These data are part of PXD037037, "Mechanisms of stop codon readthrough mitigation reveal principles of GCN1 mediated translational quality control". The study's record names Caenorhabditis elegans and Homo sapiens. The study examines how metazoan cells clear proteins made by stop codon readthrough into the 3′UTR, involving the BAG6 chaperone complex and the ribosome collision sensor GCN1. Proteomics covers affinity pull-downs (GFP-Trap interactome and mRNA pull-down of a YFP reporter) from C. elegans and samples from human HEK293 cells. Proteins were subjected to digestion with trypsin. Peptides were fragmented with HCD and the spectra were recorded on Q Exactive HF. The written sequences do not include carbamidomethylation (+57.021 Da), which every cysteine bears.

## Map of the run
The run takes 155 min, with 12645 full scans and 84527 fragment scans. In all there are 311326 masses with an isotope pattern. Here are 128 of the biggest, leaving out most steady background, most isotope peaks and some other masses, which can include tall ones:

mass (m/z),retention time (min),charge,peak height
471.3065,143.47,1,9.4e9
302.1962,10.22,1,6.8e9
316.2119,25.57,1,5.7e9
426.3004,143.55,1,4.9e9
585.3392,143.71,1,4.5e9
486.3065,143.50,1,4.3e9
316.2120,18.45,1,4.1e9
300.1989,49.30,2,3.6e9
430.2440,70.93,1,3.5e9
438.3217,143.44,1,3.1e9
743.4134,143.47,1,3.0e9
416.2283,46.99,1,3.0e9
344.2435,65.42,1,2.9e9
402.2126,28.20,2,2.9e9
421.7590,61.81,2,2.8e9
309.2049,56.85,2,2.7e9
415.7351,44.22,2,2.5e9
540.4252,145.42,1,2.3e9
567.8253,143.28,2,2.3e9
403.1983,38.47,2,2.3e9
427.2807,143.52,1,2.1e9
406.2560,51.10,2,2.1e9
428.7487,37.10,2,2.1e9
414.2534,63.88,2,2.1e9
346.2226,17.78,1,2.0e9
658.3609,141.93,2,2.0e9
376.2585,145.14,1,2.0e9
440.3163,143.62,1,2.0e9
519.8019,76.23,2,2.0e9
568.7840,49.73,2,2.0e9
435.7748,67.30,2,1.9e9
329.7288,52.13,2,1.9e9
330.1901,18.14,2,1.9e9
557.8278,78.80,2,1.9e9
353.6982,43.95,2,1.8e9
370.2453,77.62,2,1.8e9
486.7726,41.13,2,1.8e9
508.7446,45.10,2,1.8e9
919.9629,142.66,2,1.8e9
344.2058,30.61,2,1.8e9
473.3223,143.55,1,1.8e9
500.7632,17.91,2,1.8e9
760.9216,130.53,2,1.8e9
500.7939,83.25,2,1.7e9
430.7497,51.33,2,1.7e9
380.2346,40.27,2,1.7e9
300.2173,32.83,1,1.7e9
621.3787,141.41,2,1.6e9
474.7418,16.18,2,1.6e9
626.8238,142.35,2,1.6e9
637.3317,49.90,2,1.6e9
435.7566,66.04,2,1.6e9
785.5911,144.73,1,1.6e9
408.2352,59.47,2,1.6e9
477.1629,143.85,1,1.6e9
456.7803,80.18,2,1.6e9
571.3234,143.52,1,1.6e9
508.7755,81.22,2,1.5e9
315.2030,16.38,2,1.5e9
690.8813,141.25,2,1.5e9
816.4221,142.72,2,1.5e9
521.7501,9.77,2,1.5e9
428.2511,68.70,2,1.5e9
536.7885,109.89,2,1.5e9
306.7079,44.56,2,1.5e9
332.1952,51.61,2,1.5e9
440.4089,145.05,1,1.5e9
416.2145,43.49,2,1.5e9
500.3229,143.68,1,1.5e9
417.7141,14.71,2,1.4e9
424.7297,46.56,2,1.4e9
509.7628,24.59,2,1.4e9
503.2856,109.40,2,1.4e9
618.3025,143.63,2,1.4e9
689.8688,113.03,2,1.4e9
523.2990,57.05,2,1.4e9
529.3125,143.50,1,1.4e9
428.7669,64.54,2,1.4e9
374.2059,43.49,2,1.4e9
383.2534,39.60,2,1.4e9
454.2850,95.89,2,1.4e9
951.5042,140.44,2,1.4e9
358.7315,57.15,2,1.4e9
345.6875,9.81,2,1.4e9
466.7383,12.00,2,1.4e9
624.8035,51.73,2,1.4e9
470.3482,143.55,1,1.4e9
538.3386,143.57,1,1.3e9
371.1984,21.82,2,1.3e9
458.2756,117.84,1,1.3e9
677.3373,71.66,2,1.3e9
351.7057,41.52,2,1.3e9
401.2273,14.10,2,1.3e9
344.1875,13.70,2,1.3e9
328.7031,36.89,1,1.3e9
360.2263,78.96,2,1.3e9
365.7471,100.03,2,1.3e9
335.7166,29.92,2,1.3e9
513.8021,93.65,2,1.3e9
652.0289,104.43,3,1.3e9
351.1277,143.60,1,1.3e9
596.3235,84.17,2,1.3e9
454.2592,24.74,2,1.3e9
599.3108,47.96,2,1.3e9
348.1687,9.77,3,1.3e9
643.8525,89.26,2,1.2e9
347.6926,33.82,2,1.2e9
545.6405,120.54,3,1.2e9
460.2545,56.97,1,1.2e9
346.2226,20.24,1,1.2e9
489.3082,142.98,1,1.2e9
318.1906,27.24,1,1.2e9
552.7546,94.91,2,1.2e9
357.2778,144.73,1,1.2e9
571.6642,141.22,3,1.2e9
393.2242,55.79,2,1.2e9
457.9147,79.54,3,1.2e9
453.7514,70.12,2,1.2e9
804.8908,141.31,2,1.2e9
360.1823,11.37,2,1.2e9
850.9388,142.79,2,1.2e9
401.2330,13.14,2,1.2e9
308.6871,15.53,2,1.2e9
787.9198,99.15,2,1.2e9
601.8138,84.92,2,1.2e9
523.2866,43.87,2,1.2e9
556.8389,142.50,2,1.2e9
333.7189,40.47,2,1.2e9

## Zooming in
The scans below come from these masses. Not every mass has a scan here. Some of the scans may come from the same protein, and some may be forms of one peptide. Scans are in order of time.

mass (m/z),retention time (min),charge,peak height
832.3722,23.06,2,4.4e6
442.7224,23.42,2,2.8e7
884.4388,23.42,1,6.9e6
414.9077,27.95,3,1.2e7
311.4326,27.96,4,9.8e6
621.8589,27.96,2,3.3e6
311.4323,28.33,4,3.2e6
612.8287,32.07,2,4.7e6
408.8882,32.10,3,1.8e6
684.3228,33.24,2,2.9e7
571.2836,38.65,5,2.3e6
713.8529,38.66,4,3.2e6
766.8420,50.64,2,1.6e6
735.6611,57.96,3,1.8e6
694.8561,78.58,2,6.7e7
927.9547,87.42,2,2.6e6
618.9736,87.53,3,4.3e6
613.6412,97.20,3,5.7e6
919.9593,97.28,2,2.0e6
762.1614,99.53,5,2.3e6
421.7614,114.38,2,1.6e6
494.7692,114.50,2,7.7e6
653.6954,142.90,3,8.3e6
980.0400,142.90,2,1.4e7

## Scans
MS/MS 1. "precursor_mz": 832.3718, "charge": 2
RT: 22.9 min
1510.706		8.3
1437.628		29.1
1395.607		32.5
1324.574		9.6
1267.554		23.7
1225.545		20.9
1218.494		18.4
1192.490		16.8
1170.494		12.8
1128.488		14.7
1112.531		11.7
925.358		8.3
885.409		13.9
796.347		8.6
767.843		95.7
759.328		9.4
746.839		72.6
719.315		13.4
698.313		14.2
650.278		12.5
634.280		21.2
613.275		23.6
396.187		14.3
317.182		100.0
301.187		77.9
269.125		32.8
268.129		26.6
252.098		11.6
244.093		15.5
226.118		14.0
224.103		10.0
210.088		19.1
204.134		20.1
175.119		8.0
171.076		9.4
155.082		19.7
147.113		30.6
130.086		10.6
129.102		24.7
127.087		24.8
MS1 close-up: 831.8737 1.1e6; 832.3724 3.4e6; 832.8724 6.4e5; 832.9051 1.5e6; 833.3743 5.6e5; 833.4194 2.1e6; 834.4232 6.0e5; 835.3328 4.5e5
Interpretation: NGPP[Oxidation]GPPGDNGGQGEP[Oxidation]GK [outside chance] or NGPP[Oxidation]GPP[Oxidation]GDNGGQGEPGK [outside chance]
Source protein: Nematode cuticle collagen N-terminal domain-containing protein (col-179, O17642), if the peptide is right
Peak identities for the first candidate: y3 317.182; y16++ 746.839; b3 269.125; y15 1395.607; y1 147.113; internal GPP[Oxidation] 268.129; internal GP-CO 127.087; y1-H2O 129.102; y13++ 613.275; y13 1225.545; y2 204.134; internal GP 155.082; y12 1128.488; y15++ 698.313; b3-NH3 252.098; y1-NH3 130.086; internal P[Oxidation]G 171.076

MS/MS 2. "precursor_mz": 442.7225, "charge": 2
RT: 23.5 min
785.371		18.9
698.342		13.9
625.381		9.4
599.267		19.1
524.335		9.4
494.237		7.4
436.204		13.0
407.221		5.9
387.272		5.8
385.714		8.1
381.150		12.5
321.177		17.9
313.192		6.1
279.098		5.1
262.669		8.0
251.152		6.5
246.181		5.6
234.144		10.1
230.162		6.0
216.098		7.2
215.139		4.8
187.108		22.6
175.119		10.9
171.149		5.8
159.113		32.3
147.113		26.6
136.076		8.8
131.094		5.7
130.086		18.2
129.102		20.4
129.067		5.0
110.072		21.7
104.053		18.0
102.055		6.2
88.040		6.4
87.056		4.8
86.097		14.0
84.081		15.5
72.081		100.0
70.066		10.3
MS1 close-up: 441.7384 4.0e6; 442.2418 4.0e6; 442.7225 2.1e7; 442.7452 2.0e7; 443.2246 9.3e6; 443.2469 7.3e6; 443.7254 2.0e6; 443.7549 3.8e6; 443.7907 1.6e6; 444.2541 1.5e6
Interpretation: VSVYDSSK [secure]
Source protein: long-chain-fatty-acid--CoA ligase (acs-4, Q20121)
Peak identities: immonium V 72.081; a2 159.113; y1 147.113; b2 187.108; y1-H2O 129.102; y5 599.267; y7 785.371; y1-NH3 130.086; y3 321.177; immonium K-NH3 84.081; y6 698.342; y4 436.204; y2 234.144; immonium Y 136.076; immonium D 88.040; internal YD 279.098

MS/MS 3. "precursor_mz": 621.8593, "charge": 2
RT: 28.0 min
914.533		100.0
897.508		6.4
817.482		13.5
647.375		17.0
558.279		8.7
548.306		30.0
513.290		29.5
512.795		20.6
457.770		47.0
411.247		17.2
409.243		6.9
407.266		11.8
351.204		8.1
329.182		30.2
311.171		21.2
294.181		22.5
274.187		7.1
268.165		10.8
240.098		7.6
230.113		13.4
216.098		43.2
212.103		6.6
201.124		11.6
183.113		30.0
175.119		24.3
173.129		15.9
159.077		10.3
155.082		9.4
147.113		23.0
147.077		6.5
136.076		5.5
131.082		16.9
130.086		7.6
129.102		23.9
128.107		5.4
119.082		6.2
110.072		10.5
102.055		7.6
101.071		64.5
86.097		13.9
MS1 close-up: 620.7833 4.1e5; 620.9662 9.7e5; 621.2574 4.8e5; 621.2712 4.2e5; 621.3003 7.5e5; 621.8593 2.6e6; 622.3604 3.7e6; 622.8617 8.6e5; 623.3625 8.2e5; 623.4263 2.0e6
Interpretation: VTQPGLVHHVR [secure]
Source protein: Peptidase M16 N-terminal domain-containing protein (ucr-2.3, Q9TZ33)
Peak identities: y8 914.533; immonium Q 101.071; y8++ 457.770; b3 329.182; y4 548.306; b2-H2O 183.113; y9-NH3++ 513.290; y1 175.119; b3-H2O 311.171; y3 411.247; y5 647.375; a2 173.129; immonium L/I 86.097; y7 817.482; internal TQ 230.113; b2 201.124; internal PGL 268.165; immonium H 110.072; internal PG 155.082; y2 274.187; y7++ 409.243; internal TQ-H2O 212.103; y8-NH3 897.508

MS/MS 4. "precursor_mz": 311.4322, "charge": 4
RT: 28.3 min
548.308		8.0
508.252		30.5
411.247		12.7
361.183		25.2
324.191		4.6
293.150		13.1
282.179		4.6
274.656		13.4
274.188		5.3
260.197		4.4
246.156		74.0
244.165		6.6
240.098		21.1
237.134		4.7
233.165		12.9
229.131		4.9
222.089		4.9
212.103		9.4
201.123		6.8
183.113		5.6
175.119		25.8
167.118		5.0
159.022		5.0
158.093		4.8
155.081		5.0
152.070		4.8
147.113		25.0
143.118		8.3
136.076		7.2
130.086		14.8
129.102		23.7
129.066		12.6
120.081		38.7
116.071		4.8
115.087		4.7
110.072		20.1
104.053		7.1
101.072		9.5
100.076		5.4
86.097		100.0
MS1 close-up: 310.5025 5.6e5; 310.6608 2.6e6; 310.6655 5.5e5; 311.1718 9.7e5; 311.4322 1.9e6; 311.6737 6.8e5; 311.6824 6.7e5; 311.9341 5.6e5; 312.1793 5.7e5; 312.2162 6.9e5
The same neutral mass as scan 3, at another charge and at about the same time. Recurring here: scan 3's b2, y1, y2, y3 and y4.
Interpretation: VTQPGLVHHVR [secure]
Source protein: Peptidase M16 N-terminal domain-containing protein (ucr-2.3, Q9TZ33)
Peak identities: immonium L/I 86.097; y1 175.119; immonium H 110.072; y4++ 274.656; y3 411.247; immonium Q 101.072; y4 548.308; b2 201.123; b2-H2O 183.113; y2 274.188; y1-NH3 158.093; y5++ 324.191

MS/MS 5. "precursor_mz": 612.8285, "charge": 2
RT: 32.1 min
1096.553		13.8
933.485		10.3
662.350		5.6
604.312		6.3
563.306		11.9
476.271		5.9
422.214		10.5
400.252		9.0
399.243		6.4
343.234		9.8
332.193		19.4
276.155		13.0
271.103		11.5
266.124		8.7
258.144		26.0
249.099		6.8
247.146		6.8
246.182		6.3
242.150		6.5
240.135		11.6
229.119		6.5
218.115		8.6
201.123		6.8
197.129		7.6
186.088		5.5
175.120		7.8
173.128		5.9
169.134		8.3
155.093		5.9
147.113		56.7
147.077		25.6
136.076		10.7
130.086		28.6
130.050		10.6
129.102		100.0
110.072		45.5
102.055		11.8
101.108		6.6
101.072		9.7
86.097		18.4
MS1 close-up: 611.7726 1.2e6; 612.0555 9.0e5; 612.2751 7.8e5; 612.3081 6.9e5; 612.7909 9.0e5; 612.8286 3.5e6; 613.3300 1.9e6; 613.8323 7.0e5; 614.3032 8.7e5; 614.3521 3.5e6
Interpretation: KYEQLSTVEK [secure]
Source protein: DUF19 domain-containing protein (CELE_D1086.11, C6KRN4)
Peak identities: y1-H2O 129.102; y1 147.113; y1-NH3 130.086; y2-H2O 258.144; immonium L/I 86.097; y9 1096.553; y2 276.155; y5 563.306; immonium E 102.055; immonium Y 136.076; y8 933.485; immonium Q 101.072; a1 101.108; parent-NH3++ 604.312; y4 476.271; b5 662.350

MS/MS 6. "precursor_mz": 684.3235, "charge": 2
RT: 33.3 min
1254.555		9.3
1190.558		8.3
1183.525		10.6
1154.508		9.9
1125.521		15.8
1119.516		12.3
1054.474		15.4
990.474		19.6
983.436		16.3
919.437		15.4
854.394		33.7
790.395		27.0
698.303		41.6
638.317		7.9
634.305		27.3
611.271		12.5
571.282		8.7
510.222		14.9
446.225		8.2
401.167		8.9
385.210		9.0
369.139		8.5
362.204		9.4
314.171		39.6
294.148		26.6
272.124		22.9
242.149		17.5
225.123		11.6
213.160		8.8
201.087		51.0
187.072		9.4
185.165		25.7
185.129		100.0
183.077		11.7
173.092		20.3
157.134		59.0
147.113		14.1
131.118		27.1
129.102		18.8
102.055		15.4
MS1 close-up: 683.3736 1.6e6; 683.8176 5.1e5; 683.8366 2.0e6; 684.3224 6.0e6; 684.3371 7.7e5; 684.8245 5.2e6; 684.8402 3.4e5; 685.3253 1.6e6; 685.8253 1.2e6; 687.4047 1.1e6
Interpretation: IAEAEGVSTSEM[Oxidation]K [secure]
Source protein: long-chain-fatty-acid--CoA ligase (acs-4, Q20121)
Peak identities: b2 185.129; a2 157.134; internal AE 201.087; y6 698.303; b3 314.171; y8 854.394; y6-CH4SO 634.305; y8-CH4SO 790.395; y2 294.148; internal AEA 272.124; internal AE-CO 173.092; y10-CH4SO 990.474; y1-H2O 129.102; y9 983.436; y9-CH4SO 919.437; immonium E 102.055; y10 1054.474; y4 510.222; y1 147.113; y5 611.271; y11-CH4SO 1119.516; internal AE-H2O 183.077; y11 1183.525; internal EG 187.072; y12 1254.555; b4 385.210; internal AEAE 401.167; y12-CH4SO 1190.558; y4-CH4SO 446.225

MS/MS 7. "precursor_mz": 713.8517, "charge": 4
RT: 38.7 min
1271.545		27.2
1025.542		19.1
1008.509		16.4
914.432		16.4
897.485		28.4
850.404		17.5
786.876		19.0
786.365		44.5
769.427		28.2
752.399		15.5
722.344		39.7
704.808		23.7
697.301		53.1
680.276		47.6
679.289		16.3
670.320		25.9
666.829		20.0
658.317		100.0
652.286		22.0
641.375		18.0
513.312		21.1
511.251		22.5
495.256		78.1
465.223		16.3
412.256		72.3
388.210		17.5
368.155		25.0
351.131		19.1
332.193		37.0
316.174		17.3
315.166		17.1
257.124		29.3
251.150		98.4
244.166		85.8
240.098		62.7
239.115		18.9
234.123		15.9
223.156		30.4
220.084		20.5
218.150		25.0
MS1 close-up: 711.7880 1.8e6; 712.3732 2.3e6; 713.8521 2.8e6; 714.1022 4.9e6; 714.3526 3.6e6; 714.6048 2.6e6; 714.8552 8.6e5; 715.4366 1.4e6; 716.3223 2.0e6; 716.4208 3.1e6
Interpretation: LHHQFEHLGSEQQQQQQQQTPAPK [secure]
Source protein: C3H1-type domain-containing protein (mex-1, A0A8S4QD38)
Peak identities: b11++ 658.317; b2 251.150; y2 244.166; y4 412.256; b13++ 786.365; b12++ 722.344; a2 223.156; internal QQ 257.124; y8 897.485; y7 769.427; y5 513.312; y9 1025.542; b3 388.210; b14++ 850.404; b15++ 914.432; y9-NH3 1008.509; b7++ 465.223; y7-NH3 752.399

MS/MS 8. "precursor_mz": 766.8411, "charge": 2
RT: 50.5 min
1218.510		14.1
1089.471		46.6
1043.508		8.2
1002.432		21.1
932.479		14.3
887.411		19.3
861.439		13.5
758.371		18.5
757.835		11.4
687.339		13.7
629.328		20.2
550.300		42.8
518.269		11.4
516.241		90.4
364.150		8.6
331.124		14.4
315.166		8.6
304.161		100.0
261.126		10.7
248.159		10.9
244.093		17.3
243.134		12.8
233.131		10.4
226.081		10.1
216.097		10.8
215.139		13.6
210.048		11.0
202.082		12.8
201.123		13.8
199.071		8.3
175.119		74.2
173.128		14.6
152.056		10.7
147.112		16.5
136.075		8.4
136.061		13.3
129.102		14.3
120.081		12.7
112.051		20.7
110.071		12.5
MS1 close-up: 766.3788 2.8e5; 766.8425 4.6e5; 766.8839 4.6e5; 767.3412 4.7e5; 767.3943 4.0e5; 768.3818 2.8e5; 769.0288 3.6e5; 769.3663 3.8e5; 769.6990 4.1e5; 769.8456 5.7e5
Interpretation: LSNESDEEIPDER [secure]
Source protein: Uncharacterized protein (CELE_T02B11.9, Q1XFZ0)
Peak identities: y2 304.161; y4 516.241; y1 175.119; y9 1089.471; y8 1002.432; y5 629.328; y7 887.411; y6 758.371; internal NE 244.093; a2 173.128; internal SNE 331.124; y10 1218.510; b2 201.123; internal EI-CO 215.139; internal SN 202.082; internal EI 243.134; parent-H2O++ 757.835; internal NE-CO 216.097; internal NE-H2O 226.081; b3 315.166

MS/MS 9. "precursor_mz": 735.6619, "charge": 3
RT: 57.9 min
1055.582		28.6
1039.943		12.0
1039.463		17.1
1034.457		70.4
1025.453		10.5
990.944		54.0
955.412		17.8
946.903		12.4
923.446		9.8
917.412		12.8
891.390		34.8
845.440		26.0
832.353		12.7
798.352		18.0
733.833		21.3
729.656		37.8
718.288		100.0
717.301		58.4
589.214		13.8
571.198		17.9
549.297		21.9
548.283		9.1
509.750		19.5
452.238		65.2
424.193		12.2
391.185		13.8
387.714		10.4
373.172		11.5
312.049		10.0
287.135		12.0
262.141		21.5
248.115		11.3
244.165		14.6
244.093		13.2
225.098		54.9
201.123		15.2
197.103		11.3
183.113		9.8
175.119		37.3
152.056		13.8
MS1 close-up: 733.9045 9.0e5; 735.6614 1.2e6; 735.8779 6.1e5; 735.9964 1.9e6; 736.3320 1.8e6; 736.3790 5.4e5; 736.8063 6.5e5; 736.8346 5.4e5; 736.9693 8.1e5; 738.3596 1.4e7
Interpretation: HSAQWETMTDDERESVQR [secure]
Source protein: C3H1-type domain-containing protein (mex-1, A0A8S4QD38)
Peak identities: y17++ 1034.457; y7++ 452.238; b2 225.098; y16++ 990.944; parent-H2O+++ 729.656; y1 175.119; y14++ 891.390; y12++ 733.833; y8++ 509.750; y13++ 798.352; y15++ 955.412; y15-NH3++ 946.903; b4 424.193; internal SAQ 287.135; a2 197.103; y17-H2O++ 1025.453; y6++ 387.714

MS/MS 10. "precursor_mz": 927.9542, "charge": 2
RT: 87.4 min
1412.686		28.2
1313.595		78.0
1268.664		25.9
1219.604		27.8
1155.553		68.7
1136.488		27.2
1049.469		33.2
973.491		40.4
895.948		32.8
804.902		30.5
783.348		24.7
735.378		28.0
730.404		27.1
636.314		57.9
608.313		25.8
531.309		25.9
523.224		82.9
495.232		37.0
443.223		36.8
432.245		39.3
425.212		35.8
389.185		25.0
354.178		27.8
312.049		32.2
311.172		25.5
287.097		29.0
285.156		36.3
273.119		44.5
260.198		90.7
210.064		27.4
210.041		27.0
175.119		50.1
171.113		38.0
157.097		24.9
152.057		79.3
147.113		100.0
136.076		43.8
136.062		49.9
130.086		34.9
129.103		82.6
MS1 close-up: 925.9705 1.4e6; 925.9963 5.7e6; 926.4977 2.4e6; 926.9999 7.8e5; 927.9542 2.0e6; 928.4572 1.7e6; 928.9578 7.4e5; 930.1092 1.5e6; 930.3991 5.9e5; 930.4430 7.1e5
Interpretation: GNDVHIM[Oxidation]VAGDGAAVGDLK [secure]
Source protein: Peptidase M16 N-terminal domain-containing protein (ucr-2.3, Q9TZ33)
Peak identities: y1 147.113; y2 260.198; b5 523.224; y1-H2O 129.103; b6 636.314; y11 973.491; y4 432.245; a5 495.232; y10-NH3++ 443.223; y1-NH3 130.086; b3 287.097; y15++ 735.378; y13 1219.604; y8 730.404; y5 531.309; a6 608.313; b7 783.348

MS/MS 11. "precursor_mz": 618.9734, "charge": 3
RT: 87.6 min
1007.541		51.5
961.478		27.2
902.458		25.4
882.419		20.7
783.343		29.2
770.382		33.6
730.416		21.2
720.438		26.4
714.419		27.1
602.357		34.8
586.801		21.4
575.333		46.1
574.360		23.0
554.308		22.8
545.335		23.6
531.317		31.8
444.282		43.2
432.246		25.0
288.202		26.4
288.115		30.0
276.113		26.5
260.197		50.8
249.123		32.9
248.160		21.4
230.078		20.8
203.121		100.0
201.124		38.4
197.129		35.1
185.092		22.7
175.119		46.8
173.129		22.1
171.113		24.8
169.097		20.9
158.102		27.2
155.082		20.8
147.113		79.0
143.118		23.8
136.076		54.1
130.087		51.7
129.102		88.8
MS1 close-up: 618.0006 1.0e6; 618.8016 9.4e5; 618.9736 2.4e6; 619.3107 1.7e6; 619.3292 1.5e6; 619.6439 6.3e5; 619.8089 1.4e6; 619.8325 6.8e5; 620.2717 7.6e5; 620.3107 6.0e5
The same neutral mass as scan 10, at another charge and at about the same time. The peaks in common include that scan's b7, y1, y2, y4, y5 and y8.
Interpretation: GNDVHIM[Oxidation]VAGDGAAVGDLK [secure]
Source protein: Peptidase M16 N-terminal domain-containing protein (ucr-2.3, Q9TZ33)
Peak identities: y1-H2O 129.102; y1 147.113; y1-NH3 130.087; y2 260.197; y6 602.357; y5 531.317; b7 783.343; y10 902.458; y4 432.246; y8 730.416; internal GDG 230.078; b8 882.419

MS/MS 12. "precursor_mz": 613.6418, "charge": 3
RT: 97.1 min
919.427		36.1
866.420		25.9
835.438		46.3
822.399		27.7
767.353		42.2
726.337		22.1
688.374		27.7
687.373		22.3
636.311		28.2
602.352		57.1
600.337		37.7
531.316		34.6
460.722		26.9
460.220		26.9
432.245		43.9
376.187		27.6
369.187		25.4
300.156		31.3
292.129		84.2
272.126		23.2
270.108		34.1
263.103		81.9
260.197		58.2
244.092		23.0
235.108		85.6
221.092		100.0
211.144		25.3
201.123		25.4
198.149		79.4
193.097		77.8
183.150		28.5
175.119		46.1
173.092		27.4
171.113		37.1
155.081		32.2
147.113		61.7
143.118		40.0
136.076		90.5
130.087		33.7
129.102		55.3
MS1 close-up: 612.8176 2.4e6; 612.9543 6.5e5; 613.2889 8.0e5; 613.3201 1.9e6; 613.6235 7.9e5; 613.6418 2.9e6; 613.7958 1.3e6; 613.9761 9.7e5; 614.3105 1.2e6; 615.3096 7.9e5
Against scan 10, the neutral mass is about 15.99 Da lighter. The peaks in common include that scan's b6, y1, y2, y4 and y5. Shifted by that mass: scan 10's b7 to 767.353.
Interpretation: GNDVHIMVAGDGAAVGDLK [probable]
Source protein: Peptidase M16 N-terminal domain-containing protein (ucr-2.3, Q9TZ33)
Peak identities: y1 147.113; y2 260.197; y6 602.352; y1-H2O 129.102; y4 432.245; b7 767.353; y5 531.316; y1-NH3 130.087; b6 636.311; b9-NH3++ 460.722; b8 866.420; internal VGD 272.126; internal AGD 244.092
Further peaks fit a co-eluting peptide: GYAVFSPIQDK (2+, m/z 612.82): b2 221.092; b3 292.129; y5 600.337; y6 687.373; b8 835.438

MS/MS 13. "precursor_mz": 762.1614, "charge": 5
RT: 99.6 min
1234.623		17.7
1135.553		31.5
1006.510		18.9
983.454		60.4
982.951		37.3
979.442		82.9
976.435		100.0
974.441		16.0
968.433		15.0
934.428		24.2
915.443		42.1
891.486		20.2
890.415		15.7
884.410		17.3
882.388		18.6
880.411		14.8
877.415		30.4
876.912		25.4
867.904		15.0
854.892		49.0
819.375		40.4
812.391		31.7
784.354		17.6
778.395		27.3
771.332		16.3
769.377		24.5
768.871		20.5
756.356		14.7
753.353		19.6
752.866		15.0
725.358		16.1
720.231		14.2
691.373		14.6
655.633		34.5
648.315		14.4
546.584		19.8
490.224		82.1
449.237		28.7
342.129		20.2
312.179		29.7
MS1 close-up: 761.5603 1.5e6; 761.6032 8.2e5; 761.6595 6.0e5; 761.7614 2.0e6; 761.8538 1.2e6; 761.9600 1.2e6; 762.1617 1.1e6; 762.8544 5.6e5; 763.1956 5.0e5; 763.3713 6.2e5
Interpretation: ALQEGEISPARDDEITNPDESSSQVEDLSELHHR via the M+3 peak [probable]
Source protein: C3H1-type domain-containing protein (mex-1, A0A8S4QD38)
Peak identities: y17++ isotope 983.454; y17++ 982.951; y17+++ 655.633; y14++ 812.391; y9 1135.553; y15++ isotope 877.415; y2 312.179; y3 449.237; y6 778.395; y15++ 876.912; y13++ isotope 769.377; y16++ 934.428; y13++ 768.871; y7 891.486; internal PDE 342.129; y8 1006.510; y10 1234.623; y12++ 725.358; y17-NH3++ 974.441; y15-H2O++ 867.904; b14++ 756.356; y5 691.373

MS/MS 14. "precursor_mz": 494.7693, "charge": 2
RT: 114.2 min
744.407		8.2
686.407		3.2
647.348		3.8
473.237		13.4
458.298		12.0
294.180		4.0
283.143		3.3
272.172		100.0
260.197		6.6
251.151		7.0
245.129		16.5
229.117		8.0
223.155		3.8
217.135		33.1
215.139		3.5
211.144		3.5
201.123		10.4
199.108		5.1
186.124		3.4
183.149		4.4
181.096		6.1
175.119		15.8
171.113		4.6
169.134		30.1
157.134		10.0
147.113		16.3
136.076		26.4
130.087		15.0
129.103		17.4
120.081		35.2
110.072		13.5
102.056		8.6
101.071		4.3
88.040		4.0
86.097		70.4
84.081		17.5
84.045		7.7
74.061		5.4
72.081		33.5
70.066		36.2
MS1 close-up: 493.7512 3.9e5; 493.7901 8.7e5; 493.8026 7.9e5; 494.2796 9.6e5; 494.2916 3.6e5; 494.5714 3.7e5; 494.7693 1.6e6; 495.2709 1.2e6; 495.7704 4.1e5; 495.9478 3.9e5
Interpretation: LMPFIDPR [probable]
Source protein: Integrin beta pat-3 (pat-3, Q27874)
Peak identities: y2 272.172; immonium L/I 86.097; immonium P 70.066; immonium F 120.081; a2 217.135; b2 245.129; y1 175.119; internal PFID 473.237; internal ID-CO 201.123; y6 744.407; internal ID 229.117; immonium D 88.040; y5 647.348

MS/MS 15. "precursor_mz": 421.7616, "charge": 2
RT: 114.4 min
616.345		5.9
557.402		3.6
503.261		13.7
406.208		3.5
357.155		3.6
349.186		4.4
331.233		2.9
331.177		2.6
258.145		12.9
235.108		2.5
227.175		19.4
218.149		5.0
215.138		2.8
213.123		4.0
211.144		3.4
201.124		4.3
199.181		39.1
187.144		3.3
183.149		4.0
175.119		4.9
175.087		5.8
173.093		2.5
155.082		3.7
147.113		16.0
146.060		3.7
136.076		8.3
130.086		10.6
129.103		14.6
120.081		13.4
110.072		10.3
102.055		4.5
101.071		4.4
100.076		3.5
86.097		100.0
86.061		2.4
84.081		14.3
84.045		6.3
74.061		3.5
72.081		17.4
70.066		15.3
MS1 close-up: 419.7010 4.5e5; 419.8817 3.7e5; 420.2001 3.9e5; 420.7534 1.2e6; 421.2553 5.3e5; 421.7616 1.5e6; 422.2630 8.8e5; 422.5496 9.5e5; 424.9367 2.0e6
Interpretation: LILPGW[Oxidation]K [probable]
Source protein: NADH dehydrogenase [ubiquinone] 1 beta subcomplex subunit 3 (ndub-3, Q18095)
Peak identities: immonium L/I 86.097; a2 199.181; b2 227.175; y1 147.113; immonium P 70.066; y1-H2O 129.103; immonium K-NH3 84.081; y4 503.261; y1-NH3 130.086; y5 616.345; y2 349.186; internal LP-CO 183.149; internal PG 155.082; internal PGW[Oxidation] 357.155; y3 406.208; internal LP 211.144; y2-H2O 331.177

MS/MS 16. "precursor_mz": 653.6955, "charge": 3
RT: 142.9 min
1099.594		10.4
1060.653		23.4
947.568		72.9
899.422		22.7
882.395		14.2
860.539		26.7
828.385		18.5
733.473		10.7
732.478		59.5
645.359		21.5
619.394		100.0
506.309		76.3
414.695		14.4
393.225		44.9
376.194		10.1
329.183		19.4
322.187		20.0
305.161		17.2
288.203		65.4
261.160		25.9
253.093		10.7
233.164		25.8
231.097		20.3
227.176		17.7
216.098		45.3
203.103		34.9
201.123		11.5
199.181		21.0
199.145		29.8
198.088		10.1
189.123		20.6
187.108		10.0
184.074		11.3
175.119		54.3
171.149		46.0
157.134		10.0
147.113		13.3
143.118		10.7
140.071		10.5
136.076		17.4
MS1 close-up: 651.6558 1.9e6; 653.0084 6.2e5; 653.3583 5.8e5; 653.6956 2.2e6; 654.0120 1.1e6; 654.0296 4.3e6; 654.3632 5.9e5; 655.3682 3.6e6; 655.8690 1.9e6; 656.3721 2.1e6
Interpretation: VVSQENNGAISQLILAFR [secure]
Source protein: Peptidase M16 N-terminal domain-containing protein (ucr-2.3, Q9TZ33)
Peak identities: y5 619.394; y4 506.309; y8 947.568; y6 732.478; y1 175.119; a2 171.149; internal SQ 216.098; y3 393.225; b2 199.145; y7 860.539; y9 1060.653; b9 899.422; internal LI-CO 199.181; y2 322.187; internal ISQ 329.183; b8 828.385; internal LI 227.176; y2-NH3 305.161; b9-NH3 882.395; internal IS 201.123; internal SQ-H2O 198.088; internal VS 187.108

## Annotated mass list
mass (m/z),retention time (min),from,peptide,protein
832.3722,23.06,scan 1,NGPP[Oxidation]GPPGDNGGQGEP[Oxidation]GK (only a guess),"col-179, if the peptide is right"
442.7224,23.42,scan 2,VSVYDSSK,acs-4
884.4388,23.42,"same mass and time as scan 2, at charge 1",VSVYDSSK,acs-4
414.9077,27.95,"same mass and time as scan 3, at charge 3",VTQPGLVHHVR,ucr-2.3
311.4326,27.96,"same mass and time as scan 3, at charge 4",VTQPGLVHHVR,ucr-2.3
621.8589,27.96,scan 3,VTQPGLVHHVR,ucr-2.3
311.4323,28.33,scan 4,VTQPGLVHHVR,ucr-2.3
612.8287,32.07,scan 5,KYEQLSTVEK,DUF19 domain-containing protein (C6KRN4)
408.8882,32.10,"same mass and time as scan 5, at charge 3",KYEQLSTVEK,DUF19 domain-containing protein (C6KRN4)
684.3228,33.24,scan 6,IAEAEGVSTSEM[Oxidation]K,acs-4
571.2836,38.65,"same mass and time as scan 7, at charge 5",LHHQFEHLGSEQQQQQQQQTPAPK,mex-1
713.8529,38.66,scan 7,LHHQFEHLGSEQQQQQQQQTPAPK,mex-1
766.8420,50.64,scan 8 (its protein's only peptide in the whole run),LSNESDEEIPDER,Uncharacterized protein (Q1XFZ0) (rests on one peptide)
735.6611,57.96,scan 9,HSAQWETMTDDERESVQR,mex-1
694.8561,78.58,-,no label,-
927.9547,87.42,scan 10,GNDVHIM[Oxidation]VAGDGAAVGDLK,ucr-2.3
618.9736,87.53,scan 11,GNDVHIM[Oxidation]VAGDGAAVGDLK,ucr-2.3
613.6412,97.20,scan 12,GNDVHIMVAGDGAAVGDLK,ucr-2.3
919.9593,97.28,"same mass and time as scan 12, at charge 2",GNDVHIMVAGDGAAVGDLK,ucr-2.3
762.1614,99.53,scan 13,ALQEGEISPARDDEITNPDESSSQVEDLSELHHR via the M+3 peak,mex-1
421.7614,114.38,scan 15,LILPGW[Oxidation]K,ndub-3
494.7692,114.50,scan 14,LMPFIDPR,pat-3
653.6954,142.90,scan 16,VVSQENNGAISQLILAFR,ucr-2.3
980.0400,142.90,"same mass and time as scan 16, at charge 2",VVSQENNGAISQLILAFR,ucr-2.3

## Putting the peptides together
- Scans 2 and 6: 2 peptides of long-chain-fatty-acid--CoA ligase (acs-4, Q20121). These scans cover residues 5-12 and 642-654 of its 731 residues.
- Scans 3, 4, 10, 11, 12 and 16: 3 peptides of Peptidase M16 N-terminal domain-containing protein (ucr-2.3, Q9TZ33). These scans cover residues 32-49, 57-67 and 246-264 of its 427 residues.
- Scans 7, 9 and 13: 3 peptides of C3H1-type domain-containing protein (mex-1, A0A8S4QD38). These scans cover residues 114-131, 220-253 and 288-311 of its 497 residues.